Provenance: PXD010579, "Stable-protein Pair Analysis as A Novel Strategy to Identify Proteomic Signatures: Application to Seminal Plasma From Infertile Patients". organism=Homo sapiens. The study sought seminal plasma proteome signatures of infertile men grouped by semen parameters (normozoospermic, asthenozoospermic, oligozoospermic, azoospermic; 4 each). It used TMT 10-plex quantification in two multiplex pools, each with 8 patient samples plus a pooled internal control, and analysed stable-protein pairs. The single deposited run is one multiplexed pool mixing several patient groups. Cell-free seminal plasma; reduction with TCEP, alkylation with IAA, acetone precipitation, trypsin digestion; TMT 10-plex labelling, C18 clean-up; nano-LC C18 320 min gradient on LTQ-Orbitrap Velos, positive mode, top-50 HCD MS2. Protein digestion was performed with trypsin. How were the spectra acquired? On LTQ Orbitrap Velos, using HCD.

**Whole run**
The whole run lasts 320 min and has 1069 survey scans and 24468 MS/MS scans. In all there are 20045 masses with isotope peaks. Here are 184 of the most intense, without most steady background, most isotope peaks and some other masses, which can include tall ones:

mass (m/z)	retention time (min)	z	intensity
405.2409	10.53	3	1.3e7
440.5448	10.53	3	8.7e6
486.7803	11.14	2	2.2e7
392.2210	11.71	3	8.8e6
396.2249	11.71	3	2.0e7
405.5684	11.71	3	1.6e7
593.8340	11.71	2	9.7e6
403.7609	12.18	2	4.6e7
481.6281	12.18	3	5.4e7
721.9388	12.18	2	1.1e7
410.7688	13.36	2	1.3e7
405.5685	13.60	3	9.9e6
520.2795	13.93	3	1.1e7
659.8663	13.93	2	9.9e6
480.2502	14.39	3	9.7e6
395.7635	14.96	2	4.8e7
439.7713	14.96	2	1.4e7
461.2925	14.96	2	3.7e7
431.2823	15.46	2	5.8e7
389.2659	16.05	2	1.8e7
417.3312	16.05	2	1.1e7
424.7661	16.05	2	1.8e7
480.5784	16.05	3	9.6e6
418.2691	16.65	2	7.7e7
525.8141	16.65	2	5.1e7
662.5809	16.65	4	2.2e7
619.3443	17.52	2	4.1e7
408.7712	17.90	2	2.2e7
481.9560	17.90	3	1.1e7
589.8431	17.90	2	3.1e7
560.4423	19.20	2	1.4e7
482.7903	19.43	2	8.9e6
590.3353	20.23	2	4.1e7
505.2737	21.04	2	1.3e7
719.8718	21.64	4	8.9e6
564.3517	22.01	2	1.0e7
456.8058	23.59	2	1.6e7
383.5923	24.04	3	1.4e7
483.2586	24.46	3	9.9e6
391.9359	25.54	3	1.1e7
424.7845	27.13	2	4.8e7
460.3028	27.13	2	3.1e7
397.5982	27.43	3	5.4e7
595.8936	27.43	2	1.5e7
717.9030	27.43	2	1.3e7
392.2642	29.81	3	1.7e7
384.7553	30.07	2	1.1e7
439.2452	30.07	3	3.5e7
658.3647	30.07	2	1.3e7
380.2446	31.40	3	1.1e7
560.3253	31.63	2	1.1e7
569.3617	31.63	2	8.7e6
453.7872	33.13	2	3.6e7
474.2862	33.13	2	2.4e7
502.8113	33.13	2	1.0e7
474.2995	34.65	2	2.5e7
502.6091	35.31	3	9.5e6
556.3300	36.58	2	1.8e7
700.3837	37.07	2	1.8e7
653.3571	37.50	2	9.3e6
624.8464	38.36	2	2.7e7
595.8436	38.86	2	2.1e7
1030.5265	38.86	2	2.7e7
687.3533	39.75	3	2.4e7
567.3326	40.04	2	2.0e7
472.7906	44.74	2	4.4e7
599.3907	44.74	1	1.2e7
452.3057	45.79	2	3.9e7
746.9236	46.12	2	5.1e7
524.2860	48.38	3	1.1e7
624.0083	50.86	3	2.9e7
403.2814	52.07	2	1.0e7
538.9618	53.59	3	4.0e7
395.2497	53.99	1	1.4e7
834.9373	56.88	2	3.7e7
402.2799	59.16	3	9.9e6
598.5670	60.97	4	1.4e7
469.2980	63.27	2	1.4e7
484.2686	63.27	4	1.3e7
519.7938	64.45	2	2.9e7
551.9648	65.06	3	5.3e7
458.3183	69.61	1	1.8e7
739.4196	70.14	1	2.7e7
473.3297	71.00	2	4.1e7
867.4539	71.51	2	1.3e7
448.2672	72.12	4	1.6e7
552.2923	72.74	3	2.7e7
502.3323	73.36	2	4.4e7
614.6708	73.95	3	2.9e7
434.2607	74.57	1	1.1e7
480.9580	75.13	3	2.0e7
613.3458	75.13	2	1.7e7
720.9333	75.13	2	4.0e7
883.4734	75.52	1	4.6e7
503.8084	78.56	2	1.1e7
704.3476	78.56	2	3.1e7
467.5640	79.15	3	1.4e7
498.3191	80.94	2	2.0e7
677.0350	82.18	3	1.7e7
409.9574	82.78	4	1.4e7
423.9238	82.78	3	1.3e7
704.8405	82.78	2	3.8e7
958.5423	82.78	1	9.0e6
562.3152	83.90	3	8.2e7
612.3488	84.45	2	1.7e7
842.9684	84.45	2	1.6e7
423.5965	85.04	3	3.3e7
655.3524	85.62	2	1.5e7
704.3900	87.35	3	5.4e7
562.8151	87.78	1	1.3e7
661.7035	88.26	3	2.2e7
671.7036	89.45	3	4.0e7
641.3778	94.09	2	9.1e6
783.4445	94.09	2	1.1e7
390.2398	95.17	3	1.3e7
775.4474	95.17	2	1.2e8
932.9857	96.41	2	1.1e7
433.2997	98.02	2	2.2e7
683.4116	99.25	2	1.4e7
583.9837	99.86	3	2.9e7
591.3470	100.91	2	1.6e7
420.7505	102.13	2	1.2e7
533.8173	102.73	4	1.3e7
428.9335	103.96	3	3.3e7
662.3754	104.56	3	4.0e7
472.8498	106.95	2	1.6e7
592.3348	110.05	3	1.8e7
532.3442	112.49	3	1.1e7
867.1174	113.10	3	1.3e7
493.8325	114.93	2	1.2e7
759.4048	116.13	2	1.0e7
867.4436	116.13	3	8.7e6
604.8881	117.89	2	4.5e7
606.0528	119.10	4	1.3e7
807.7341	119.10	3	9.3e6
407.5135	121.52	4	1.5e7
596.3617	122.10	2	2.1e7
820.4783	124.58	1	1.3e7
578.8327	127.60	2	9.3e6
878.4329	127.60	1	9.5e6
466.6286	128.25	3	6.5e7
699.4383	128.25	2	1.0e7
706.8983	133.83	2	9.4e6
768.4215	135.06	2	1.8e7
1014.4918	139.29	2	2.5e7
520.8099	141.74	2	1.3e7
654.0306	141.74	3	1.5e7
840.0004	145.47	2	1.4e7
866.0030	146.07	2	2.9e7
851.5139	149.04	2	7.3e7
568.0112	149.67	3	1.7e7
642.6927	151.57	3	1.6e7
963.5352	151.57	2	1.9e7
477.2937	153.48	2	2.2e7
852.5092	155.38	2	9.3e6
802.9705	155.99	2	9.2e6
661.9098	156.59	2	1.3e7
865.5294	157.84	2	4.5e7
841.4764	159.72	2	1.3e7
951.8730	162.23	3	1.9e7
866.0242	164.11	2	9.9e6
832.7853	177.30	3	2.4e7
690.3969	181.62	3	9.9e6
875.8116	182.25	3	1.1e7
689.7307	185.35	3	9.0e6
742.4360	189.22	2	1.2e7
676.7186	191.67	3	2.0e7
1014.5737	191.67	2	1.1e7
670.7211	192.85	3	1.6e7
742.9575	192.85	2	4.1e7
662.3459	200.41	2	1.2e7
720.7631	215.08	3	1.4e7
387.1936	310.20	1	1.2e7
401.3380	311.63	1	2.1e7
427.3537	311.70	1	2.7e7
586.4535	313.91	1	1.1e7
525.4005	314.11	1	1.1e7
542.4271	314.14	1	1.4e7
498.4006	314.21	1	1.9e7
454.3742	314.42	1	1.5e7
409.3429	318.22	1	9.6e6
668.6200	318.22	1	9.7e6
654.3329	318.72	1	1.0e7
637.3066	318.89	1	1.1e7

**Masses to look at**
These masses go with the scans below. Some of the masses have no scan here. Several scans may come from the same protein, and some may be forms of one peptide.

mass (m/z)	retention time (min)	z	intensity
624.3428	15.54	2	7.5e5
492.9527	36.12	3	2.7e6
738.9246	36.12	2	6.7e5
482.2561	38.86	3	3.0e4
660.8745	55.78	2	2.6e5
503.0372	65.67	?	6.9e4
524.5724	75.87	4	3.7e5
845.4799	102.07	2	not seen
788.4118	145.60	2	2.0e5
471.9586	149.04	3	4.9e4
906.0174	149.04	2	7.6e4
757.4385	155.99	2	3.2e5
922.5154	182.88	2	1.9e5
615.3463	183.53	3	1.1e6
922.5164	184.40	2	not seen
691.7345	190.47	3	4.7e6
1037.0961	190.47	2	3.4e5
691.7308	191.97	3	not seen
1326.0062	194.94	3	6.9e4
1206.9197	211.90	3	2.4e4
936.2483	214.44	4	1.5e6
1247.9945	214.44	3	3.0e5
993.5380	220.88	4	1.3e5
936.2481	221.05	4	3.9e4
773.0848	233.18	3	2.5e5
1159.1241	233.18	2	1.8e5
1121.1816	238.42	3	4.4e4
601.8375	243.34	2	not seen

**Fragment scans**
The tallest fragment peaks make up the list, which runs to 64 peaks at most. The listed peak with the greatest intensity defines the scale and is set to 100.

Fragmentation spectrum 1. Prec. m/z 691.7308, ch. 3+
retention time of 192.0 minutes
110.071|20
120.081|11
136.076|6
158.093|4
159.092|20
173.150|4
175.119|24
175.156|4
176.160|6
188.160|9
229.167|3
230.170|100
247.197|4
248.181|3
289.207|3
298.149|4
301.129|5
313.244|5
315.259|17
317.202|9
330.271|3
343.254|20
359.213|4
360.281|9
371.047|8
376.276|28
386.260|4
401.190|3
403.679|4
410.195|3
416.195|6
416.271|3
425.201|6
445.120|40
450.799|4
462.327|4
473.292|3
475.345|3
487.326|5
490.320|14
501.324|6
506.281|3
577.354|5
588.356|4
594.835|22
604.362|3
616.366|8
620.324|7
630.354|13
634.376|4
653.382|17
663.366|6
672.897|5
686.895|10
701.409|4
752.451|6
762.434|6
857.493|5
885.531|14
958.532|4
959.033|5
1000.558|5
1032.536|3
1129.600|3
Identified fragments: 230.170 = intact tag | 175.119 = y1 | 594.835 = b7++ | 159.092 = imm W | 885.531 = y7 | 630.354 = b8++ | 686.895 = b9++ | 317.202 = b1 | 1000.558 = y8 | 701.409 = y5 | 158.093 = y1-NH3 | 416.271 = b2 | 289.207 = a1 | 1129.600 = y9
Candidate sequences:
- (tmt)-SVNGK(tmt)EDAIWNLLR (prob. 0.99)

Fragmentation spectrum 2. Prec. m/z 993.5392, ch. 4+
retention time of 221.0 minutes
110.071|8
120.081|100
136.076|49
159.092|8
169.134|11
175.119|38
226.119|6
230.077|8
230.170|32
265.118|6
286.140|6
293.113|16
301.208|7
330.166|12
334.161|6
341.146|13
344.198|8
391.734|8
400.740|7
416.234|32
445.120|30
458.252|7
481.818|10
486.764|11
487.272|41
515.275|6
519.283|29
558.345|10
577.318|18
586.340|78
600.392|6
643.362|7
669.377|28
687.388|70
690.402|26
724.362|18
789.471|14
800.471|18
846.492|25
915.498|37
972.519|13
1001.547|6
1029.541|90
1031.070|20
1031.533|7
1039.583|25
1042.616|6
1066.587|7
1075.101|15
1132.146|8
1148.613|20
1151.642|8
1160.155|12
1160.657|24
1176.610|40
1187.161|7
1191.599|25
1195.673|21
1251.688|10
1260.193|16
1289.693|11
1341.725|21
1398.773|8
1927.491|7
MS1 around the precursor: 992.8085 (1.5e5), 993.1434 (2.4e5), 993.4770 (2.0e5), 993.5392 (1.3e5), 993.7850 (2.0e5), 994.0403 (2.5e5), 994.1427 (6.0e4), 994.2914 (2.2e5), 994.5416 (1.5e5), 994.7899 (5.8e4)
Identified fragments: 120.081 = imm F | 1029.541 = b9 | 586.340 = b4 | 687.388 = b5 | 136.076 = imm Y | 487.272 = b3 | 1176.610 = b10 | 175.119 = y1 | 915.498 = b7 | 416.234 = b2 | 230.170 = intact tag | 669.377 = b5-H2O | 1191.599 = y11 | 1039.583 = y16++ | 1160.657 = y19++ M+1 | 1195.673 = y20++ | 1341.725 = y22++ | 1148.613 = a10 | 1031.070 = y16-NH3++ | 724.362 = y6 | 800.471 = b6 | 293.113 = internal-YE | 1260.193 = y21++ | 1075.101 = y17++ | 972.519 = b8 | 330.166 = internal-TLD | 1160.155 = y19++ | 1289.693 = b11 | 1251.688 = y21-NH3++ | 558.345 = a4 | 230.077 = internal-DGG | 1151.642 = y19-NH3++ | 301.208 = b1 | 1066.587 = y17-NH3++ | 1187.161 = y20-NH3++ | 1001.547 = a9 | 286.140 = internal-DAV | 265.118 = internal-YE-CO
Candidate sequences:
- (tmt)-ADAVTLDGGFIYEAGLAPYK(tmt)LRPVAAEVYGTER (prob. 0.99)

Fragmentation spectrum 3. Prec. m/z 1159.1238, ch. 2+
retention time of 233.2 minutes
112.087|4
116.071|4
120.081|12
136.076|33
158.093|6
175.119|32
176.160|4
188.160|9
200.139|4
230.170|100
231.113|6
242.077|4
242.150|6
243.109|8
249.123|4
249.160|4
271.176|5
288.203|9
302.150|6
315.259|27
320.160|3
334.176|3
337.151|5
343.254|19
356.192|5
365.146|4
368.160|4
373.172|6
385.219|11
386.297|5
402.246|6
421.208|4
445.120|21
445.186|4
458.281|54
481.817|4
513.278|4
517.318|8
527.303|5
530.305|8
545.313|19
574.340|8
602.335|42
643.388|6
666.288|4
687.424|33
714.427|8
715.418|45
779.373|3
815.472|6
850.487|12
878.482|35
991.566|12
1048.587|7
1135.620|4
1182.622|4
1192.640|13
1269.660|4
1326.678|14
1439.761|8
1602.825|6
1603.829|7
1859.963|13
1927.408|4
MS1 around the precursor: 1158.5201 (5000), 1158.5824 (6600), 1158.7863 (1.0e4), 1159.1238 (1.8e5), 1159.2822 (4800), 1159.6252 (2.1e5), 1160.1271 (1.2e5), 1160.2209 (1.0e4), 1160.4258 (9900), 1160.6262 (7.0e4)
Identified fragments: 230.170 = intact tag | 458.281 = b2 | 715.418 = b5 | 602.335 = b4 | 878.482 = b6 | 136.076 = imm Y | 687.424 = a5 | 175.119 = y1 | 315.259 = a1 | 545.313 = b3 | 343.254 = b1 | 1326.678 = y12 | 1192.640 = b10 | 1859.963 = y17 | 850.487 = a6 | 120.081 = imm F | 991.566 = b7 | 385.219 = y3-NH3 | 288.203 = y2 | 243.109 = internal-QN | 574.340 = a4 | 714.427 = y6 | 1439.761 = y13 | 530.305 = y4 | 517.318 = a3 | 1603.829 = b13 | 1048.587 = b8 | 302.150 = internal-FTA-H2O | 402.246 = y3 | 373.172 = internal-DSGL | 231.113 = internal-FT-H2O | 1602.825 = y14 | 242.150 = internal-IQ | 158.093 = y1-NH3 | 815.472 = y7 | 643.388 = y5 | 527.303 = b3-H2O | 356.192 = internal-IQN | 271.176 = y2-NH3 | 1135.620 = b9 | 1182.622 = y10 | 112.087 = imm R-NH3 | 421.208 = internal-SGLY | 249.123 = internal-FT | 365.146 = internal-GSGY | 513.278 = y4-NH3 | 1269.660 = y11 | 368.160 = internal-GYF | 320.160 = internal-FTA | 334.176 = internal-GLY
Candidate sequences:
- (tmt)-IDSGLYLGSGYFTAIQNLR (prob. 0.99)

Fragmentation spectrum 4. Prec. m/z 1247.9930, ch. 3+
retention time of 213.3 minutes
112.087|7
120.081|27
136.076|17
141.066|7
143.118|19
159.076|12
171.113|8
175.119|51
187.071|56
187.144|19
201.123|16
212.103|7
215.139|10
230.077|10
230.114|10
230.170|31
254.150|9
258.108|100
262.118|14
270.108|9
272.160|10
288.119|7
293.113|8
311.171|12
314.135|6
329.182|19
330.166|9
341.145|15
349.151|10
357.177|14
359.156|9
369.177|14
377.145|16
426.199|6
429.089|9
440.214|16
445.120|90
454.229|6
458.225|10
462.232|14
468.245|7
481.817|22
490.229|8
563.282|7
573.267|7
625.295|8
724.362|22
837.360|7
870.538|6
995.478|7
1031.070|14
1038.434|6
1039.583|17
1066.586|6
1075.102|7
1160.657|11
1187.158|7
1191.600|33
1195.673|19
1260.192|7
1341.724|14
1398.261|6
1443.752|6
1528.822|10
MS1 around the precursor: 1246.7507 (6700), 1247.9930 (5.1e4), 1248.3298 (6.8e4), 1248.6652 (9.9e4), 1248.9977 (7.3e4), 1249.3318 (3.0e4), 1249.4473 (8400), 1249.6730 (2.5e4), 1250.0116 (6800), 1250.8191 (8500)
Compared with scan 2, the neutral mass is about 229.17 Da lighter. Recurring here: that scan's y1, y6, y11, y16++, y17++, y20++, y21++ and y22++. Shifted by that mass: that scan's b3 to 258.108, b4 to 357.177, b5 to 458.225.
Identified fragments: 258.108 = b3 | 187.071 = b2 | 175.119 = y1 | 1191.600 = y11 | 230.170 = intact tag | 120.081 = imm F | 724.362 = y6 | 143.118 = internal-AV-CO | 329.182 = a4 | 187.144 = internal-TL-CO | 1195.673 = y20++ | 136.076 = imm Y | 1039.583 = y16++ | 440.214 = b5-H2O | 201.123 = internal-VT | 377.145 = internal-DGGF | 462.232 = y4 | 357.177 = b4 | 262.118 = internal-GGF | 1341.724 = y22++ | 1031.070 = y16-NH3++ | 159.076 = a2 | 272.160 = internal-AVT | 230.114 = a3 | 1528.822 = y26++ | 458.225 = b5 | 230.077 = internal-DGG | 215.139 = internal-TL | 270.108 = internal-GTE-H2O | 254.150 = internal-AVT-H2O | 330.166 = internal-TLD | 171.113 = internal-AV | 625.295 = y5 | 293.113 = internal-YE | 468.245 = internal-PVAAE | 288.119 = internal-GTE | 1187.158 = y20-NH3++ | 995.478 = y9 | 112.087 = imm R-NH3 | 1260.192 = y21++ | 1075.102 = y17++ | 1398.261 = y23++ | 1066.586 = y17-NH3++ | 1443.752 = y13-NH3
Candidate sequences:
- ADAVTLDGGFIYEAGLAPYK(tmt)LRPVAAEVYGTER (prob. 0.99)

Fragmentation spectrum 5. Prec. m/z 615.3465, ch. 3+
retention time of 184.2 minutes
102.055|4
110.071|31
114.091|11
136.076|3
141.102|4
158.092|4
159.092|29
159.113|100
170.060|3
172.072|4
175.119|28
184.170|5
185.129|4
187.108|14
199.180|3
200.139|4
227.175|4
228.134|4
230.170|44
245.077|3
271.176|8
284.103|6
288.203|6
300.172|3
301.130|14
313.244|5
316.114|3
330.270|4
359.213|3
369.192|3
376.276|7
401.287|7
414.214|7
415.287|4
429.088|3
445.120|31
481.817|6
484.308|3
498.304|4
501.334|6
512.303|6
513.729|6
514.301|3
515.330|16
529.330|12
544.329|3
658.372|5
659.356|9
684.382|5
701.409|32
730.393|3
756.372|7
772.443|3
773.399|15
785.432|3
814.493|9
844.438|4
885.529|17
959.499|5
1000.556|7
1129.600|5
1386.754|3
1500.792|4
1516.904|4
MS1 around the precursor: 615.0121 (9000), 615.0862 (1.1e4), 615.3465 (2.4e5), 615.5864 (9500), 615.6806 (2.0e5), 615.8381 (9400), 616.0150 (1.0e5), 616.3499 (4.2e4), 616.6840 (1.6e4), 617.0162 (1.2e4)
Against scan 1, this peptide measures about 229.15 Da lighter. Recurring here: that scan's y1, y5, y7, y8 and y9.
Identified fragments: 159.113 = a2 | 230.170 = intact tag | 701.409 = y5 | 159.092 = imm W | 175.119 = y1 | 885.529 = y7 | 515.330 = y4 | 187.108 = b2 | 301.130 = internal-WN | 529.330 = internal-NGK(tmt) | 814.493 = y6 | 659.356 = internal-GK(tmt)ED | 271.176 = y2-NH3 | 401.287 = y3 | 414.214 = internal-IWN | 1000.556 = y8 | 288.203 = y2 | 1129.600 = y9 | 658.372 = internal-NGK(tmt)E | 684.382 = y5-NH3 | 959.499 = b7 | 200.139 = internal-NL-CO | 228.134 = internal-NL | 415.287 = internal-GK(tmt) | 498.304 = y4-NH3 | 158.092 = y1-NH3 | 172.072 = internal-NG | 102.055 = imm E | 185.129 = internal-AI | 227.175 = internal-LL | 544.329 = internal-GK(tmt)E | 199.180 = internal-LL-CO | 245.077 = internal-ED | 300.172 = internal-IW | 772.443 = y11++ | 316.114 = internal-EDA
Candidate sequences:
- SVNGK(tmt)EDAIWNLLR (prob. 0.99)

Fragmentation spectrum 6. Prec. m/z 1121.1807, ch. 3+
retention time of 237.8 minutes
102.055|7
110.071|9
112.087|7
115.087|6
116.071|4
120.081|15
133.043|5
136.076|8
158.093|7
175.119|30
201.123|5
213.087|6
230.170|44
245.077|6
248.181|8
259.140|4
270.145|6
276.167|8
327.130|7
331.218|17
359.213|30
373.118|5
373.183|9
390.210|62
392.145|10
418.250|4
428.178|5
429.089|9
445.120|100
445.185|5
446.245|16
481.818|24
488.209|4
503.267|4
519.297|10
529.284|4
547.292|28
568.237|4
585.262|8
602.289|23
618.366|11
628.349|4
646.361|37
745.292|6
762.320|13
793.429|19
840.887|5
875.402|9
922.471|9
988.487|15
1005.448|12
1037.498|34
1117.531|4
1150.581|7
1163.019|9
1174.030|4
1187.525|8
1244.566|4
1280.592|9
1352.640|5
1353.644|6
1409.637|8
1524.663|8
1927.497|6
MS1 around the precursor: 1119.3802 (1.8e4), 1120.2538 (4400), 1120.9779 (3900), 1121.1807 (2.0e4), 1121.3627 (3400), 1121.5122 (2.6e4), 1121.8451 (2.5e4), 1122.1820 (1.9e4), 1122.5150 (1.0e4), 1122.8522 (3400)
Identified fragments: 390.210 = y3 | 230.170 = intact tag | 646.361 = b4 | 1037.498 = b7 | 175.119 = y1 | 359.213 = b1 | 547.292 = b3 | 602.289 = y5 | 793.429 = b5 | 331.218 = a1 | 446.245 = b2 | 988.487 = y8 | 120.081 = imm F | 762.320 = y6 | 1005.448 = y16++ | 618.366 = a4 | 519.297 = a3 | 392.145 = internal-FED | 373.183 = y3-NH3 | 922.471 = b6 | 1163.019 = y19++ | 1280.592 = y10 | 875.402 = y7 | 276.167 = y2 | 585.262 = y5-NH3 | 1409.637 = y11 | 1187.525 = b18++ | 1524.663 = y12 | 136.076 = imm Y | 158.093 = y1-NH3 | 112.087 = imm R-NH3 | 1150.581 = b8 | 327.130 = internal-PDN | 102.055 = imm E | 745.292 = y6-NH3 | 213.087 = internal-PD | 245.077 = internal-ED | 1353.644 = b10 M+1 | 201.123 = internal-TV | 840.887 = y13++ | 1352.640 = b10 | 133.043 = imm C(cam) | 428.178 = internal-PDNT | 373.118 = internal-C(cam)PD | 628.349 = b4-H2O | 529.284 = b3-H2O | 259.140 = y2-NH3 | 1117.531 = y9 | 488.209 = y4-NH3 | 418.250 = a2
Candidate sequences:
- (tmt)-ESTVFEDLSDEAERDEYELLC(cam)PDNTR (prob. 0.99)

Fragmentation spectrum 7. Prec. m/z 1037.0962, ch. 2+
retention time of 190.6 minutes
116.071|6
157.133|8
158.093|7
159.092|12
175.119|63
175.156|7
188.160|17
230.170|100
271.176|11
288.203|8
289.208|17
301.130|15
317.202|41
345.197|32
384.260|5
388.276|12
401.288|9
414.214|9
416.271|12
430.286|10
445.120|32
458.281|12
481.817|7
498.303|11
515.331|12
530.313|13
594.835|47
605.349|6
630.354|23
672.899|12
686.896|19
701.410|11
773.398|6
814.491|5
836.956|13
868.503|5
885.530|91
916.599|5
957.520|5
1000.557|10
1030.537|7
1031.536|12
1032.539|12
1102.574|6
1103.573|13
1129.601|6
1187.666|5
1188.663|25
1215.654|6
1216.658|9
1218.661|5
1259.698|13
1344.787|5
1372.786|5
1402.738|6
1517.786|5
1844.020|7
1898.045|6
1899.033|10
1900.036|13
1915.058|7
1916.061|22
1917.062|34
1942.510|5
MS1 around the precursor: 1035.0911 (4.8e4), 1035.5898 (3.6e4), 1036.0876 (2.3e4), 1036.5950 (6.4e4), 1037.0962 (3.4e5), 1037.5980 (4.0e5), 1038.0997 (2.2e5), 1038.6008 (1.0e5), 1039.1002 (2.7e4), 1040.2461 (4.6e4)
The same neutral mass as scan 1, at another charge. The peaks in common include that scan's b7++, b8++, b9++, y1, y5, y7, y8 and y9.
Identified fragments: 230.170 = intact tag | 885.530 = y7 | 175.119 = y1 | 594.835 = b7++ | 317.202 = b1 | 1188.663 = b7 | 630.354 = b8++ | 686.896 = b9++ | 289.208 = a1 | 301.130 = internal-WN | 836.956 = b11++ | 530.313 = b3 | 1259.698 = b8 | 515.331 = y4 | 159.092 = imm W | 388.276 = a2 | 416.271 = b2 | 701.410 = y5 | 271.176 = y2-NH3 | 498.303 = y4-NH3 | 1000.557 = y8 | 401.288 = y3 | 414.214 = internal-IWN | 288.203 = y2 | 158.093 = y1-NH3 | 1129.601 = y9 | 1372.786 = b9 | 814.491 = y6 | 384.260 = y3-NH3 | 1344.787 = a9 | 868.503 = y7-NH3
Candidate sequences:
- (tmt)-SVNGK(tmt)EDAIWNLLR (prob. 0.99)

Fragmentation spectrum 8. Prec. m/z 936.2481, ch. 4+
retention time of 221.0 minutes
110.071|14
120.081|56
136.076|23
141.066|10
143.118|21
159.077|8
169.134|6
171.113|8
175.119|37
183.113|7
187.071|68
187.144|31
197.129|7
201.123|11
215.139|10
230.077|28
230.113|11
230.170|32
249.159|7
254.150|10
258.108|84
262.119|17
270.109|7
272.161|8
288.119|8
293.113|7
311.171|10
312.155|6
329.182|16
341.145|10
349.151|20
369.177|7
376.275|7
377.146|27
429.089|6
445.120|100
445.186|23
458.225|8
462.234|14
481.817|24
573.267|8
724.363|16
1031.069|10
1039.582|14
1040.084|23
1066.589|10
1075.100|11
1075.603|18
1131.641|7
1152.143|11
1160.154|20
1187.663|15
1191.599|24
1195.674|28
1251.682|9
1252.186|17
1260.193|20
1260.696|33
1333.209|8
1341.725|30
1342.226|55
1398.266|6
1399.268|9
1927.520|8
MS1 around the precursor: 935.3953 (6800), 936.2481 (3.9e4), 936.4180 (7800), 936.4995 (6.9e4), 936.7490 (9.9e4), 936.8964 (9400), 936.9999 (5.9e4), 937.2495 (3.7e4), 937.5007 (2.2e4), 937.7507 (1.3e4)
Same neutral mass as scan 4, at another charge, but 8 min later. Recurring here: that scan's y6, y11, y16++, y17++, y20++, y21++, y22++ and y23++.
Identified fragments: 258.108 = b3 | 187.071 = b2 | 120.081 = imm F | 1342.226 = y22++ M+1 | 175.119 = y1 | 1260.696 = y21++ M+1 | 230.170 = intact tag | 187.144 = internal-TL-CO | 1341.725 = y22++ | 1195.674 = y20++ | 230.077 = internal-DGG | 377.146 = internal-DGGF | 1191.599 = y11 | 136.076 = imm Y | 1040.084 = y16++ M+1 | 143.118 = internal-AV-CO | 1160.154 = y19++ | 1260.193 = y21++ | 1075.603 = y17++ M+1 | 262.119 = internal-GGF | 1252.186 = y21-NH3++ M+1 | 724.363 = y6 | 462.234 = y4 | 1039.582 = y16++ | 201.123 = internal-VT | 230.113 = a3 | 1075.100 = y17++ | 1031.069 = y16-NH3++ | 254.150 = internal-AVT-H2O | 215.139 = internal-TL | 1066.589 = y17-NH3++ | 1251.682 = y21-NH3++ | 159.077 = a2 | 1333.209 = y22-NH3++ | 288.119 = internal-GTE | 458.225 = b5 | 171.113 = internal-AV | 272.161 = internal-AVT | 197.129 = internal-PV | 293.113 = internal-YE | 1131.641 = y18++ | 270.109 = internal-GTE-H2O | 183.113 = internal-VT-H2O | 169.134 = internal-PV-CO | 1398.266 = y23++
Candidate sequences:
- ADAVTLDGGFIYEAGLAPYK(tmt)LRPVAAEVYGTER (prob. 0.90)

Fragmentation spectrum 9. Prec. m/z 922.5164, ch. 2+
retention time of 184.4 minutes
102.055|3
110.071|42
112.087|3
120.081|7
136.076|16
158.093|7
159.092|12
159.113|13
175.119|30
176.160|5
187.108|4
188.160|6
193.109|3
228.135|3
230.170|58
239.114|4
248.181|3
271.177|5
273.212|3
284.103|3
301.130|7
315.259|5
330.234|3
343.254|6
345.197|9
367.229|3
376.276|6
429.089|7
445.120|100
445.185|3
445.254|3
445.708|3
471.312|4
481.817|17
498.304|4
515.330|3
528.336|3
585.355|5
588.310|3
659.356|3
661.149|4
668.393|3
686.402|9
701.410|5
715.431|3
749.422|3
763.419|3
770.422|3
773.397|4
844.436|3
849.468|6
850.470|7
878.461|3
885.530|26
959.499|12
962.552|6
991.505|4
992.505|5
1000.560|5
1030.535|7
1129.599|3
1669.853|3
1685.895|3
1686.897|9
Same neutral mass as scan 5, at another charge and at about the same time. Recurring here: that scan's b2, b7, y1, y4, y5, y7, y8 and y9.
Identified fragments: 230.170 = intact tag | 175.119 = y1 | 885.530 = y7 | 159.113 = a2 | 159.092 = imm W | 959.499 = b7 | 158.093 = y1-NH3 | 1030.535 = b8 | 701.410 = y5 | 1000.560 = y8 | 271.177 = y2-NH3 | 498.304 = y4-NH3 | 187.108 = b2 | 1129.599 = y9 | 112.087 = imm R-NH3 | 515.330 = y4 | 102.055 = imm E | 715.431 = b5 | 659.356 = internal-GK(tmt)ED
Candidate sequences:
- SVNGK(tmt)EDAIWNLLR (prob. 0.99)

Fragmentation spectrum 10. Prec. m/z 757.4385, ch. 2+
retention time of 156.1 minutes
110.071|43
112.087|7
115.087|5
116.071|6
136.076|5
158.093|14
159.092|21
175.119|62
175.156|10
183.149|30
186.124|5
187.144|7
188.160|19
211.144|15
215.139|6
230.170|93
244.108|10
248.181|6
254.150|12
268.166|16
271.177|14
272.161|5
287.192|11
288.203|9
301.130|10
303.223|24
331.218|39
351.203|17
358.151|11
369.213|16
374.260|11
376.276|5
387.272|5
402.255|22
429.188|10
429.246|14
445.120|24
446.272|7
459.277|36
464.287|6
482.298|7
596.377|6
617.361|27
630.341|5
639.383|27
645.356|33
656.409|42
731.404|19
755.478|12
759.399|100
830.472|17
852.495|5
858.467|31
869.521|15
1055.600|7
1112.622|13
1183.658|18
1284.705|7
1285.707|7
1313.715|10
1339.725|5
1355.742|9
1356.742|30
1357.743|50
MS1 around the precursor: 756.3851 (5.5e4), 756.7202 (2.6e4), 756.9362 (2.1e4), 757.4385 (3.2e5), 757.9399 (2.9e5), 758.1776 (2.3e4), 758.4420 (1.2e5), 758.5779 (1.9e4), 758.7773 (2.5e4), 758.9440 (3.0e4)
Identified fragments: 759.399 = b5 | 230.170 = intact tag | 175.119 = y1 | 656.409 = y6 | 331.218 = b1 | 459.277 = b3 | 645.356 = b4 | 858.467 = b6 | 183.149 = internal-PI-CO | 639.383 = y6-NH3 | 617.361 = a4 | 303.223 = a1 | 402.255 = b2 | 159.092 = imm W | 731.404 = a5 | 1183.658 = y11 | 830.472 = a6 | 369.213 = internal-PIGT | 268.166 = internal-PIG | 211.144 = internal-PI | 869.521 = y8 | 271.177 = y2-NH3 | 429.246 = y4-NH3 | 158.093 = y1-NH3 | 1112.622 = y10 | 254.150 = internal-IGT-H2O | 755.478 = y7 | 358.151 = internal-GWN | 374.260 = a2 | 244.108 = internal-GW | 429.188 = internal-AGWN | 301.130 = internal-WN | 288.203 = y2 | 112.087 = imm R-NH3 | 1055.600 = y9 | 446.272 = y4 | 187.144 = internal-TL-CO | 482.298 = internal-PIGTL | 215.139 = internal-TL | 852.495 = y8-NH3 | 272.161 = internal-IGT
Candidate sequences:
- (tmt)-TAGWNVPIGTLR (prob. 0.99)

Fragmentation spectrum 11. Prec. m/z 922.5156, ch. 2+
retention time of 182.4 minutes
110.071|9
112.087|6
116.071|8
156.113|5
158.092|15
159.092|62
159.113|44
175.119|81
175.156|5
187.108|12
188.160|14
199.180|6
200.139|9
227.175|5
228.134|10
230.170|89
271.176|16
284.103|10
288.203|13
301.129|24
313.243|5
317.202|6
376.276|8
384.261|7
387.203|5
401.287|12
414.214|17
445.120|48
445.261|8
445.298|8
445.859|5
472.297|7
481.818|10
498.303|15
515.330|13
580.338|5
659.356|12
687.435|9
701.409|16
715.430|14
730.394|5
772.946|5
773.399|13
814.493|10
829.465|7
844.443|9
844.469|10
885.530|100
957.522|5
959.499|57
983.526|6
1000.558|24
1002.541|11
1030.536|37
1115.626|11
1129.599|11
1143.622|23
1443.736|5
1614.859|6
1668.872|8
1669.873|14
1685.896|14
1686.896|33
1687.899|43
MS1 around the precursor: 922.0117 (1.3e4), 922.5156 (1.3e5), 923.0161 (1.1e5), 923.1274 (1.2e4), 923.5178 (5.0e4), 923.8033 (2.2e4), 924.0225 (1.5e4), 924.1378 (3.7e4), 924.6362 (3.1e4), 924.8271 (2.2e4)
Same neutral mass as scan 5, in a different charge state, but 2 min earlier. The peaks in common include that scan's y2, y3, y4, y5, y6, y7, y8 and y9.
Identified fragments: 885.530 = y7 | 230.170 = intact tag | 175.119 = y1 | 159.092 = imm W | 959.499 = b7 | 159.113 = a2 | 1030.536 = b8 | 301.129 = internal-WN | 1000.558 = y8 | 1143.622 = b9 | 414.214 = internal-IWN | 271.176 = y2-NH3 | 701.409 = y5 | 158.092 = y1-NH3 | 498.303 = y4-NH3 | 715.430 = b5 | 288.203 = y2 | 515.330 = y4 | 659.356 = internal-GK(tmt)ED | 401.287 = y3 | 187.108 = b2 | 1115.626 = a9 | 1002.541 = a8 | 1129.599 = y9 | 228.134 = internal-NL | 814.493 = y6 | 844.469 = b6 | 687.435 = a5 | 200.139 = internal-NL-CO | 829.465 = y12++ | 384.261 = y3-NH3 | 112.087 = imm R-NH3 | 983.526 = y8-NH3 | 199.180 = internal-LL-CO | 227.175 = internal-LL | 1443.736 = b11
Candidate sequences:
- SVNGK(tmt)EDAIWNLLR (prob. 0.99)

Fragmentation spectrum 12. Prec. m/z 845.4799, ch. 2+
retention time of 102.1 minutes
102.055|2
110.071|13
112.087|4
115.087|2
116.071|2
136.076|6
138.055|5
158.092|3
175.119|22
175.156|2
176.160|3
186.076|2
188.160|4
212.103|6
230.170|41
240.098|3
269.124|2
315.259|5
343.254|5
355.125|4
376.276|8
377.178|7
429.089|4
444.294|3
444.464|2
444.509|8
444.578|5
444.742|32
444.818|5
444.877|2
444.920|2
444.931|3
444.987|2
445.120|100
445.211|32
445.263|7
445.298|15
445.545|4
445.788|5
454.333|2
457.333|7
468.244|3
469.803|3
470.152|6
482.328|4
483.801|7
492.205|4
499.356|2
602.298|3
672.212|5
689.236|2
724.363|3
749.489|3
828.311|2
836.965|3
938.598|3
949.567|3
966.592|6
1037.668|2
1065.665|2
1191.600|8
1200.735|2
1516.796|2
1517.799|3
Compared with scan 4, this peptide measures about 2052.01 Da lighter. Shared peaks include that scan's y1, y6 and y11.
Identified fragments: 230.170 = intact tag | 175.119 = y1 | 1191.600 = y11 | 483.801 = b7++ | 136.076 = imm Y | 966.592 = b7 | 315.259 = a1 | 343.254 = b1 | 482.328 = b2-NH3 | 112.087 = imm R-NH3 | 938.598 = a7 | 468.244 = internal-PVAAE | 158.092 = y1-NH3 | 724.363 = y6 | 949.567 = b7-NH3 | 836.965 = prec-NH3++ | 749.489 = b5-NH3 | 1037.668 = a8 | 499.356 = b2 | 1065.665 = b8 | 102.055 = imm E
Candidate sequences:
- (tmt)-LRPVAAEVYGTER (prob. 0.90)

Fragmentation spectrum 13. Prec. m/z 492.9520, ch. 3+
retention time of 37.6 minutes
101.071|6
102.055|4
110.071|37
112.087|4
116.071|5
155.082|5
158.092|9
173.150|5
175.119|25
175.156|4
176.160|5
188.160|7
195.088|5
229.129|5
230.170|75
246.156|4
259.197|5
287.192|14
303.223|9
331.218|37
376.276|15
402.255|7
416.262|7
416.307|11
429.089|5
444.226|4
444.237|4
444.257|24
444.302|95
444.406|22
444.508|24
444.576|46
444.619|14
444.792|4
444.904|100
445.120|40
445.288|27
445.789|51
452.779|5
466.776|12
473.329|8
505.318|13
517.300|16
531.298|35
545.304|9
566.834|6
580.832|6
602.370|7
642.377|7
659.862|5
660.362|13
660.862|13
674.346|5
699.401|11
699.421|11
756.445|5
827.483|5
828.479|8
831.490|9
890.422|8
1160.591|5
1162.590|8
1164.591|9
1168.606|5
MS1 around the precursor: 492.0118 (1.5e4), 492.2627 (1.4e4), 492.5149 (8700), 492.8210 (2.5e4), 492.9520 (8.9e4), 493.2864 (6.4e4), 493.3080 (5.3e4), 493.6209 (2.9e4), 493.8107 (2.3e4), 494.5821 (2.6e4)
Identified fragments: 230.170 = intact tag | 531.298 = b5++ | 175.119 = y1 | 466.776 = b4++ | 158.092 = y1-NH3 | 545.304 = y5 | 890.422 = y8 | 416.262 = y4 | 402.255 = b3++ | 580.832 = b6++ | 229.129 = y2-NH3 | 674.346 = y6 | 112.087 = imm R-NH3 | 102.055 = imm E | 246.156 = y2
Candidate sequences:
- (tmt)-K(tmt)SEEEVAAR (prob. 0.90)

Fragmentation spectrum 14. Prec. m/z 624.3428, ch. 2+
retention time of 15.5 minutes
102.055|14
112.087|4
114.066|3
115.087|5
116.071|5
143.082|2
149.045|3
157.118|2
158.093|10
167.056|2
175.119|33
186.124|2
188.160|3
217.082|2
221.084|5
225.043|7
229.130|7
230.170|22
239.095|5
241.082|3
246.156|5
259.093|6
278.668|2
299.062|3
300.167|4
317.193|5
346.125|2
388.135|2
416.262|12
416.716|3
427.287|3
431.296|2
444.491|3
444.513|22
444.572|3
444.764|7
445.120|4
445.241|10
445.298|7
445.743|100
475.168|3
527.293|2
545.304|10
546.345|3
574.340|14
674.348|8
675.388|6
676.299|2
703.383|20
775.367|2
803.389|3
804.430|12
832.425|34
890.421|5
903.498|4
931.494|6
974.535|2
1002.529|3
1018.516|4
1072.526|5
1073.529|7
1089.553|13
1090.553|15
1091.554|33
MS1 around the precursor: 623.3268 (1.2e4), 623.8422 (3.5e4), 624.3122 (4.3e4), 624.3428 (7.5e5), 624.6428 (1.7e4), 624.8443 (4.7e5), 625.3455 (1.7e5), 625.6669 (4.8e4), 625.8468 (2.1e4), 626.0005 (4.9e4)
Relative to scan 13, the neutral mass is about 229.16 Da lighter. Shared peaks include scan 13's y1, y2, y4, y5, y6 and y8. Moved by the same mass, divided by the ion's charge: that scan's b5++ to 416.716.
Identified fragments: 832.425 = b5 | 175.119 = y1 | 230.170 = intact tag | 703.383 = b4 | 574.340 = b3 | 102.055 = imm E | 416.262 = y4 | 804.430 = a5 | 158.093 = y1-NH3 | 545.304 = y5 | 674.348 = y6 | 445.298 = b2 | 229.130 = y2-NH3 | 675.388 = a4 | 931.494 = b6 | 246.156 = y2 | 317.193 = y3 | 890.421 = y8 | 903.498 = a6 | 112.087 = imm R-NH3 | 300.167 = y3-NH3 | 546.345 = a3 | 427.287 = b2-H2O | 1002.529 = b7 | 475.168 = internal-SEEE | 803.389 = y7 | 416.716 = b5++ | 388.135 = internal-EEE | 346.125 = internal-SEE | 974.535 = a7 | 527.293 = y5-H2O
Candidate sequences:
- K(tmt)SEEEVAAR (prob. 0.50)
- (tmt)-KSEEEVAAR (prob. 0.45)
The doubt is over which residue is modified.

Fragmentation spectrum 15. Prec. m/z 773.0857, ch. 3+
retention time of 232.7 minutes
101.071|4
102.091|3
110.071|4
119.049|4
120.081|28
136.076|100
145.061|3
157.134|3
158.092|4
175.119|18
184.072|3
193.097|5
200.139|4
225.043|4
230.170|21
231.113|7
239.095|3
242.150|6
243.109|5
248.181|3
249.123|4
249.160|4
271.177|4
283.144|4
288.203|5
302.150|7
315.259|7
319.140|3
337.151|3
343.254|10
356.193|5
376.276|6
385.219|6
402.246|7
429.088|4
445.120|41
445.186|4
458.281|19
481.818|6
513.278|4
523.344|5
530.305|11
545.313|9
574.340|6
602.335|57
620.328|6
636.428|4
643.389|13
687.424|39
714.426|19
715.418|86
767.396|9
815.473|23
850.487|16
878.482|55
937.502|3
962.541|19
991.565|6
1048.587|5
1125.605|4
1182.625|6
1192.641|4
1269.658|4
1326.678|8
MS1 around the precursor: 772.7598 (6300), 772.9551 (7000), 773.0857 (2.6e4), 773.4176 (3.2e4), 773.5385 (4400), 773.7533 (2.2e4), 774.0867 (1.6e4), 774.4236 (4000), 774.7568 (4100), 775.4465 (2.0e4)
The same neutral mass as scan 3, in a different charge state and at about the same time. The peaks in common include scan 3's y3, y4, y5, y6, y7, y10, y11 and y12.
Identified fragments: 136.076 = imm Y | 715.418 = b5 | 602.335 = b4 | 878.482 = b6 | 687.424 = a5 | 120.081 = imm F | 815.473 = y7 | 230.170 = intact tag | 458.281 = b2 | 714.426 = y6 | 962.541 = y8 | 175.119 = y1 | 850.487 = a6 | 643.389 = y5 | 530.305 = y4 | 343.254 = b1 | 545.313 = b3 | 1326.678 = y12 | 402.246 = y3 | 231.113 = internal-FT-H2O | 315.259 = a1 | 1182.625 = y10 | 574.340 = a4 | 385.219 = y3-NH3 | 991.565 = b7 | 242.150 = internal-IQ | 288.203 = y2 | 356.193 = internal-IQN | 1048.587 = b8 | 243.109 = internal-QN | 158.092 = y1-NH3 | 101.071 = imm Q | 249.123 = internal-FT | 1192.641 = b10 | 1125.605 = y9 | 1269.658 = y11 | 513.278 = y4-NH3 | 271.177 = y2-NH3 | 145.061 = internal-SG
Candidate sequences:
- (tmt)-IDSGLYLGSGYFTAIQNLR (prob. 0.99)

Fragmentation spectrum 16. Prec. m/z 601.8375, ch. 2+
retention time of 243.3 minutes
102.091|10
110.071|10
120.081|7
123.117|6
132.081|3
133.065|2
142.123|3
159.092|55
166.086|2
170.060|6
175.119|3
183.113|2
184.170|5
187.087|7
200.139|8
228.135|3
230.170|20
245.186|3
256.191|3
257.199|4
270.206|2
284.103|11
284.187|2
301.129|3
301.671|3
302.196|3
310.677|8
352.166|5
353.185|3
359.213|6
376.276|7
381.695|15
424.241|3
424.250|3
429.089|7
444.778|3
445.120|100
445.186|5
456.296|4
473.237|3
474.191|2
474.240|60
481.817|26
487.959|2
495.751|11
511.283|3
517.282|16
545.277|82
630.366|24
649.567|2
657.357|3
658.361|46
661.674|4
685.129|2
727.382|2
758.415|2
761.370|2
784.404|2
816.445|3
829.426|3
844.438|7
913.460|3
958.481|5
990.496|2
Identified fragments: 545.277 = b3 | 474.240 = b2 | 159.092 = imm W | 658.361 = b4 | 630.366 = a4 | 230.170 = intact tag | 517.282 = a3 | 200.139 = internal-NL-CO | 844.438 = b5 | 359.213 = b1 | 958.481 = b6 | 301.129 = internal-WN | 245.186 = y2 | 816.445 = a5 | 228.135 = internal-NL
Candidate sequences:
- (tmt)-EDAIWNLL (prob. 0.95)

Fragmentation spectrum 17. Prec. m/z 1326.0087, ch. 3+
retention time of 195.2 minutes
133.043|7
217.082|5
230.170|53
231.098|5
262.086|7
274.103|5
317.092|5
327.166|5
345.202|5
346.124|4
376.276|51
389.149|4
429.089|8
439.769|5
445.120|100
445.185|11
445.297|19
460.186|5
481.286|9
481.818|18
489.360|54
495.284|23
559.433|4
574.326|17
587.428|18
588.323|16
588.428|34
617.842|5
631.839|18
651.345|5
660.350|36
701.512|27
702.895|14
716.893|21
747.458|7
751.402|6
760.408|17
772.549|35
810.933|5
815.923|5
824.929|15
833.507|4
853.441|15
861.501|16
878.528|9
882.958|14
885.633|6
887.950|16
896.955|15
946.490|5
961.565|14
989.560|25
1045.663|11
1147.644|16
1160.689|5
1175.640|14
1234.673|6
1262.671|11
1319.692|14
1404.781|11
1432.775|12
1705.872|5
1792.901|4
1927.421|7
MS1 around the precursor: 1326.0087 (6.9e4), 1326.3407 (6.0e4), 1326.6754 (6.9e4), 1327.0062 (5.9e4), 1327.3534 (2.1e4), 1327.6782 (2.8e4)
Identified fragments: 489.360 = y2 | 230.170 = intact tag | 376.276 = y1 | 660.350 = b7++ | 772.549 = y5 | 588.428 = y3 | 701.512 = y4 | 989.560 = b4 | 495.284 = b4++ | 716.893 = b8++ | 587.428 = b1 | 631.839 = b6++ | 760.408 = b9++ | 887.950 = b12-H2O++ | 1147.644 = a5 | 588.323 = b5++ | 861.501 = b3 | 853.441 = b11++ | 896.955 = b12++ | 824.929 = b10++ | 1175.640 = b5 | 1319.692 = b7 | 961.565 = a4 | 1432.775 = b8 | 1404.781 = a8 | 1262.671 = b6 | 1045.663 = y7 | 133.043 = imm C(cam) | 262.086 = internal-TC(cam) | 747.458 = b2 | 885.633 = y6 | 1234.673 = a6 | 751.402 = b9-H2O++ | 815.923 = b10-H2O++ | 1705.872 = b11 | 217.082 = internal-SE | 946.490 = b13++ | 231.098 = internal-TE | 460.186 = internal-DC(cam)IA | 274.103 = internal-SEG | 1160.689 = y8 | 651.345 = b7-H2O++ | 389.149 = internal-DC(cam)I | 1792.901 = b12 | 559.433 = a1 | 833.507 = a3 | 346.124 = internal-TED
Candidate sequences:
- (tmt)-K(tmt)C(cam)NQWSGLSEGSVTC(cam)SSASTTEDC(cam)IALVLK(tmt) (prob. 0.99)

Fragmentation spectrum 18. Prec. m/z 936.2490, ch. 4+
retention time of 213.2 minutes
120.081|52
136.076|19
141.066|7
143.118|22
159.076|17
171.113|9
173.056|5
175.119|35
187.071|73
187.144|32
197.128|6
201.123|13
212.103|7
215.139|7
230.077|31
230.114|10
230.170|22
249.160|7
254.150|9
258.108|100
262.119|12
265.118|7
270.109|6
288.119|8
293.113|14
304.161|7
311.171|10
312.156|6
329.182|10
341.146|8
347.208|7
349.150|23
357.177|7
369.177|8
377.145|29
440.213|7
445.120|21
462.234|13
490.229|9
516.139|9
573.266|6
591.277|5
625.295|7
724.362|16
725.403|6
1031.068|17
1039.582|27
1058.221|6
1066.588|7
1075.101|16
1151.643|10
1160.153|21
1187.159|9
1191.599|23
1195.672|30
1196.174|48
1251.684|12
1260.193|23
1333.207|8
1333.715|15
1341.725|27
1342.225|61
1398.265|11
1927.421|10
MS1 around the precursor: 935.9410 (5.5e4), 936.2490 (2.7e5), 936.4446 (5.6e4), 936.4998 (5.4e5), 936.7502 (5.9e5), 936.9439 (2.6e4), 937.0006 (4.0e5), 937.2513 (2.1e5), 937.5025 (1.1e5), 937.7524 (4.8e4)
Same precursor as scan 8, but 8 min earlier. Recurring here: that scan's y11, y16++, y17++, y19++, y20++, y21++, y22++ and y23++.
Identified fragments: 258.108 = b3 | 187.071 = b2 | 1342.225 = y22++ M+1 | 120.081 = imm F | 1196.174 = y20++ M+1 | 175.119 = y1 | 187.144 = internal-TL-CO | 230.077 = internal-DGG | 1195.672 = y20++ | 377.145 = internal-DGGF | 1039.582 = y16++ | 1341.725 = y22++ | 1260.193 = y21++ | 1191.599 = y11 | 230.170 = intact tag | 143.118 = internal-AV-CO | 1160.153 = y19++ | 136.076 = imm Y | 159.076 = a2 | 1031.068 = y16-NH3++ | 724.362 = y6 | 1075.101 = y17++ | 1333.715 = y22-NH3++ M+1 | 293.113 = internal-YE | 201.123 = internal-VT | 462.234 = y4 | 262.119 = internal-GGF | 1251.684 = y21-NH3++ | 1398.265 = y23++ | 329.182 = a4 | 230.114 = a3 | 1151.643 = y19-NH3++ | 171.113 = internal-AV | 1187.159 = y20-NH3++ | 1333.207 = y22-NH3++ | 288.119 = internal-GTE | 265.118 = internal-YE-CO | 1066.588 = y17-NH3++ | 215.139 = internal-TL | 625.295 = y5 | 357.177 = b4 | 304.161 = y2 | 440.213 = b5-H2O | 270.109 = internal-GTE-H2O | 197.128 = internal-PV | 173.056 = internal-DG
Candidate sequences:
- ADAVTLDGGFIYEAGLAPYK(tmt)LRPVAAEVYGTER (prob. 0.99)

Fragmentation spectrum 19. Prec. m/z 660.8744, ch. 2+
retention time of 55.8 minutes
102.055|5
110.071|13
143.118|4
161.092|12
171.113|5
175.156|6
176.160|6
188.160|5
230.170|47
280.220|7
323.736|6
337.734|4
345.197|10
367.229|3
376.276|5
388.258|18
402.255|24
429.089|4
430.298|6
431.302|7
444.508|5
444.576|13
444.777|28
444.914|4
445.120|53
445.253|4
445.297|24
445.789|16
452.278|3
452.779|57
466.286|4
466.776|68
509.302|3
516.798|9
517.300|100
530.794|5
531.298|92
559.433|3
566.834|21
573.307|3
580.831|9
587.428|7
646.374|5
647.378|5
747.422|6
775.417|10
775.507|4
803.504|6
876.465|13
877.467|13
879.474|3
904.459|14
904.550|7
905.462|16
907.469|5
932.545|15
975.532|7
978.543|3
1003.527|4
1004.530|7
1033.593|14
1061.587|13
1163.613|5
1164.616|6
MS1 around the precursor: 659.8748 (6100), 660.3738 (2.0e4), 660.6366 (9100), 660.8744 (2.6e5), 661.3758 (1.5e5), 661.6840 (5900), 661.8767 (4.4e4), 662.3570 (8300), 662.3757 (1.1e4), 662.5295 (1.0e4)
Against scan 13, the neutral mass is about 156.10 Da lighter. Shared peaks include scan 13's b4++, b5++ and b6++.
Identified fragments: 531.298 = b5++ | 466.776 = b4++ | 230.170 = intact tag | 932.545 = b4 | 1033.593 = a5 | 1061.587 = b5 | 161.092 = y2 | 580.831 = b6++ | 587.428 = b1 | 904.550 = a4 | 803.504 = b3 | 102.055 = imm E | 775.507 = a3 | 559.433 = a1
Candidate sequences:
- (tmt)-K(tmt)SEEEVAA (prob. 0.95)

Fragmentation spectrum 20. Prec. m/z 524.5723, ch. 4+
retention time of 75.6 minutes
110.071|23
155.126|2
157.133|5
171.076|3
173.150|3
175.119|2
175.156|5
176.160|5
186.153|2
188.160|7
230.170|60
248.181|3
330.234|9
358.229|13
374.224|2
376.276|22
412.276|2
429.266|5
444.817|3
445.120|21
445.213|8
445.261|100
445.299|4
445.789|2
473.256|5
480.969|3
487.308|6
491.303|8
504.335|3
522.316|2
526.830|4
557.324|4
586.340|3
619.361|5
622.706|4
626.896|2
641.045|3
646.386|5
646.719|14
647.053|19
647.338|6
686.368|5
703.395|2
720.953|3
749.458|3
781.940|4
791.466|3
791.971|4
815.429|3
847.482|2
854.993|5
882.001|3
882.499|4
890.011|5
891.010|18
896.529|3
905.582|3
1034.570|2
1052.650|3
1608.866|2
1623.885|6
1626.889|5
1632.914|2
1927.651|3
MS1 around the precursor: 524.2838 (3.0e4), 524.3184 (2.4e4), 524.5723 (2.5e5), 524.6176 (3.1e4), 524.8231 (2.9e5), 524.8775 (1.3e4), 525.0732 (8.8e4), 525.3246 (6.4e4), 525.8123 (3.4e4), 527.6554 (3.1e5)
Identified fragments: 230.170 = intact tag | 376.276 = y1 | 358.229 = b1 | 330.234 = a1 | 491.303 = y2 | 429.266 = b2 | 686.368 = b4 | 557.324 = b3 | 526.830 = y5++ | 905.582 = y4 | 1052.650 = y5 | 522.316 = b5++
Candidate sequences:
- (tmt)-QAQEK(tmt)FGK(tmt)DK(tmt) (prob. 0.99)

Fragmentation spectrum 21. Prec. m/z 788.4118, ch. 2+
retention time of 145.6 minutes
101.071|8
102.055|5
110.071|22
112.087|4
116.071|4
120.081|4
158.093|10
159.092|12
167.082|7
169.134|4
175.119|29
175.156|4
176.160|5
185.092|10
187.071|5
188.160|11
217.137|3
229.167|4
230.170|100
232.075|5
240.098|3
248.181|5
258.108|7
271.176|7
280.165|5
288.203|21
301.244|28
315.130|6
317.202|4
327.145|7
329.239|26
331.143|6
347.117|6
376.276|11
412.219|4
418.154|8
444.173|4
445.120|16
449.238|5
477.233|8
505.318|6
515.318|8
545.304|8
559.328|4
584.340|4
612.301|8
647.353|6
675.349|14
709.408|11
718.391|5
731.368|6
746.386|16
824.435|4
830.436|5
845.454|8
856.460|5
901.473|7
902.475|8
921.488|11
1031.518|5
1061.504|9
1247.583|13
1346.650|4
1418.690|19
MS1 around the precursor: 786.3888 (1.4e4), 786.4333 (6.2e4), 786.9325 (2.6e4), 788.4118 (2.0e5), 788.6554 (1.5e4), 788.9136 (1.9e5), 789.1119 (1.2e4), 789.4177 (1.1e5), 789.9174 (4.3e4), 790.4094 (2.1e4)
Identified fragments: 230.170 = intact tag | 175.119 = y1 | 301.244 = a1 | 329.239 = b1 | 288.203 = y2 | 746.386 = b4 | 675.349 = b3 | 1247.583 = y10 | 159.092 = imm W | 158.093 = y1-NH3 | 1061.504 = y9 | 545.304 = y4 | 845.454 = b5 | 418.154 = internal-WC(cam)A | 902.475 = b6 | 515.318 = b2 | 101.071 = imm Q | 271.176 = y2-NH3 | 901.473 = y8 | 647.353 = a3 | 731.368 = y6 | 331.143 = internal-C(cam)AV | 315.130 = internal-GEQ | 1031.518 = b7 | 102.055 = imm E | 718.391 = a4 | 830.436 = y7 | 112.087 = imm R-NH3 | 444.173 = internal-GEQE
Candidate sequences:
- (tmt)-VWC(cam)AVGEQELR (prob. 0.99)

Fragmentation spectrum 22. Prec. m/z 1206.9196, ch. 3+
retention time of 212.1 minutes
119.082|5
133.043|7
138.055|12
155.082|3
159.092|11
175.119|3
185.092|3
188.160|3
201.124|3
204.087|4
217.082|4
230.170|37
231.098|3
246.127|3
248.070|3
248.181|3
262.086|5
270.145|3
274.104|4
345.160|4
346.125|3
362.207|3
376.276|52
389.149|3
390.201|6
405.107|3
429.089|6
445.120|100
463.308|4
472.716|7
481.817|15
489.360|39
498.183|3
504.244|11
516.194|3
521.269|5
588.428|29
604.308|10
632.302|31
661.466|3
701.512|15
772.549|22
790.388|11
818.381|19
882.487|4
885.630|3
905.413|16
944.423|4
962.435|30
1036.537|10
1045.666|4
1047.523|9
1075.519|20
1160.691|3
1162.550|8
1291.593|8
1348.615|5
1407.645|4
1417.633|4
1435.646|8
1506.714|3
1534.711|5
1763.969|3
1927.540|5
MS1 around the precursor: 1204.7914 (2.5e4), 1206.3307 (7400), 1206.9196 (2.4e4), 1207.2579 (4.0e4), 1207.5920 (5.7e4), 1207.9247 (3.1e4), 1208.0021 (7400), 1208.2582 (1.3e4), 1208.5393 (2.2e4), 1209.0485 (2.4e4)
Compared with scan 17, the neutral mass is about 357.27 Da lighter. Recurring here: that scan's y1, y2, y3, y4, y5, y6, y7 and y8. Moved by the same mass: scan 17's b2 to 390.201 (b1 here), b3 to 504.244 (b2 here), b4 to 632.302 (b3 here), b5 to 818.381 (b4 here), b6 to 905.413 (b5 here).
Identified fragments: 376.276 = y1 | 489.360 = y2 | 230.170 = intact tag | 632.302 = b3 | 962.435 = b6 | 588.428 = y3 | 772.549 = y5 | 1075.519 = b7 | 818.381 = b4 | 905.413 = b5 | 701.512 = y4 | 790.388 = a4 | 159.092 = imm W | 504.244 = b2 | 604.308 = a3 | 1047.523 = a7 | 1435.646 = b11 | 1291.593 = b9 | 1162.550 = b8 | 133.043 = imm C(cam) | 390.201 = b1 | 1348.615 = b10 | 262.086 = internal-TC(cam) | 1534.711 = b12 | 1045.666 = y7 | 1407.645 = a11 | 345.160 = internal-C(cam)IA | 217.082 = internal-SE | 944.423 = b6-H2O | 1417.633 = b11-H2O | 274.104 = internal-SEG | 405.107 = internal-EDC(cam) | 885.630 = y6 | 362.207 = a1 | 389.149 = internal-DC(cam)I | 1160.691 = y8 | 201.124 = internal-LS | 248.070 = internal-C(cam)S | 231.098 = internal-TE | 346.125 = internal-TED | 1506.714 = a12
Candidate sequences:
- (tmt)-C(cam)NQWSGLSEGSVTC(cam)SSASTTEDC(cam)IALVLK(tmt) (prob. 0.99)

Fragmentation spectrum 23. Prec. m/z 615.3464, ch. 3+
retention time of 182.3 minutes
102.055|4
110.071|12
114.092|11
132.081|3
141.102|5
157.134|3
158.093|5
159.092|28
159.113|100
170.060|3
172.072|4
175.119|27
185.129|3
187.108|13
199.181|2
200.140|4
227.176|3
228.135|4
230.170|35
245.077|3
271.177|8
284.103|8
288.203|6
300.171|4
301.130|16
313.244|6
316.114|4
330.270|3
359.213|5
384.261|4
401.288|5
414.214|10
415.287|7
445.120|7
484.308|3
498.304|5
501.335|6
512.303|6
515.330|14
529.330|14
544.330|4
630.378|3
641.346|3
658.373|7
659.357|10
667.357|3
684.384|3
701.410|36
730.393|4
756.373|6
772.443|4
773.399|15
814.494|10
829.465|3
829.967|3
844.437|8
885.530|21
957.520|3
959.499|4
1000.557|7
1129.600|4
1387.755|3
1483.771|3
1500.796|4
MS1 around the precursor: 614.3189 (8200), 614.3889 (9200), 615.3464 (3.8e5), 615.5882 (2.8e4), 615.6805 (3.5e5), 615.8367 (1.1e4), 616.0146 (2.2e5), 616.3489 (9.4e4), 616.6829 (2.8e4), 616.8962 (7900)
The same precursor as scan 5, but 2 min earlier. Shared peaks include scan 5's y3, y4, y5, y6, y7, y8, y9 and y11++.
Identified fragments: 159.113 = a2 | 701.410 = y5 | 230.170 = intact tag | 159.092 = imm W | 175.119 = y1 | 885.530 = y7 | 301.130 = internal-WN | 529.330 = internal-NGK(tmt) | 515.330 = y4 | 187.108 = b2 | 814.494 = y6 | 414.214 = internal-IWN | 659.357 = internal-GK(tmt)ED | 271.177 = y2-NH3 | 1000.557 = y8 | 658.373 = internal-NGK(tmt)E | 415.287 = internal-GK(tmt) | 288.203 = y2 | 401.288 = y3 | 158.093 = y1-NH3 | 498.304 = y4-NH3 | 172.072 = internal-NG | 1129.600 = y9 | 384.261 = y3-NH3 | 959.499 = b7 | 544.330 = internal-GK(tmt)E | 316.114 = internal-EDA | 200.140 = internal-NL-CO | 300.171 = internal-IW | 102.055 = imm E | 228.135 = internal-NL | 772.443 = y11++ | 829.967 = y12++ M+1 | 227.176 = internal-LL | 829.465 = y12++ | 185.129 = internal-AI | 245.077 = internal-ED | 157.134 = internal-AI-CO | 684.384 = y5-NH3 | 199.181 = internal-LL-CO
Candidate sequences:
- SVNGK(tmt)EDAIWNLLR (prob. 0.99)

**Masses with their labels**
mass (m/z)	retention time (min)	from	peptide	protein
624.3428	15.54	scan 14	K(tmt)SEEEVAAR (site uncertain)	LTF
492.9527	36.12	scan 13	(tmt)-K(tmt)SEEEVAAR	LTF
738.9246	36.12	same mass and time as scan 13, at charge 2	(tmt)-K(tmt)SEEEVAAR	LTF
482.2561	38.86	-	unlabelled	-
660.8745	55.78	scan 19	(tmt)-K(tmt)SEEEVAA	LTF
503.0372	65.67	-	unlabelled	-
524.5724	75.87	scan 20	(tmt)-QAQEK(tmt)FGK(tmt)DK(tmt)	LTF
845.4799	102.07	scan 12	(tmt)-LRPVAAEVYGTER	LTF
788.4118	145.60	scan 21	(tmt)-VWC(cam)AVGEQELR	LTF
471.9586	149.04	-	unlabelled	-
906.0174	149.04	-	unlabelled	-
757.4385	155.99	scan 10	(tmt)-TAGWNVPIGTLR	LTF
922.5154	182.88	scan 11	SVNGK(tmt)EDAIWNLLR	LTF
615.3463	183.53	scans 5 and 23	SVNGK(tmt)EDAIWNLLR	LTF
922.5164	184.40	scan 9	SVNGK(tmt)EDAIWNLLR	LTF
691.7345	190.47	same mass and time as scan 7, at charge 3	(tmt)-SVNGK(tmt)EDAIWNLLR	LTF
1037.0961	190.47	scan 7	(tmt)-SVNGK(tmt)EDAIWNLLR	LTF
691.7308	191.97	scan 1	(tmt)-SVNGK(tmt)EDAIWNLLR	LTF
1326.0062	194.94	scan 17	(tmt)-K(tmt)C(cam)NQWSGLSEGSVTC(cam)SSASTTEDC(cam)IALVLK(tmt)	LTF
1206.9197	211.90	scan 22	(tmt)-C(cam)NQWSGLSEGSVTC(cam)SSASTTEDC(cam)IALVLK(tmt)	LTF
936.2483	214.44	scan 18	ADAVTLDGGFIYEAGLAPYK(tmt)LRPVAAEVYGTER	LTF
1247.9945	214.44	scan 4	ADAVTLDGGFIYEAGLAPYK(tmt)LRPVAAEVYGTER	LTF
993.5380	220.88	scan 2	(tmt)-ADAVTLDGGFIYEAGLAPYK(tmt)LRPVAAEVYGTER	LTF
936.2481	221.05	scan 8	ADAVTLDGGFIYEAGLAPYK(tmt)LRPVAAEVYGTER	LTF
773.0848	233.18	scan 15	(tmt)-IDSGLYLGSGYFTAIQNLR	LTF
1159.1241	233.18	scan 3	(tmt)-IDSGLYLGSGYFTAIQNLR	LTF
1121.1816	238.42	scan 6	(tmt)-ESTVFEDLSDEAERDEYELLC(cam)PDNTR	LTF
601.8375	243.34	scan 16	(tmt)-EDAIWNLL	LTF

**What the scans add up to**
- Scans 1, 2, 3, 4, 5, 6, 7, 8, 9, 10, 11, 12, 13, 14, 15, 16, 17, 18, 19, 20, 21, 22 and 23: 13 peptides of Lactotransferrin (LTF, P02788). These scans cover residues 73-105, 141-152, 230-255, 278-301, 333-360 and 365-405 of its 710 residues.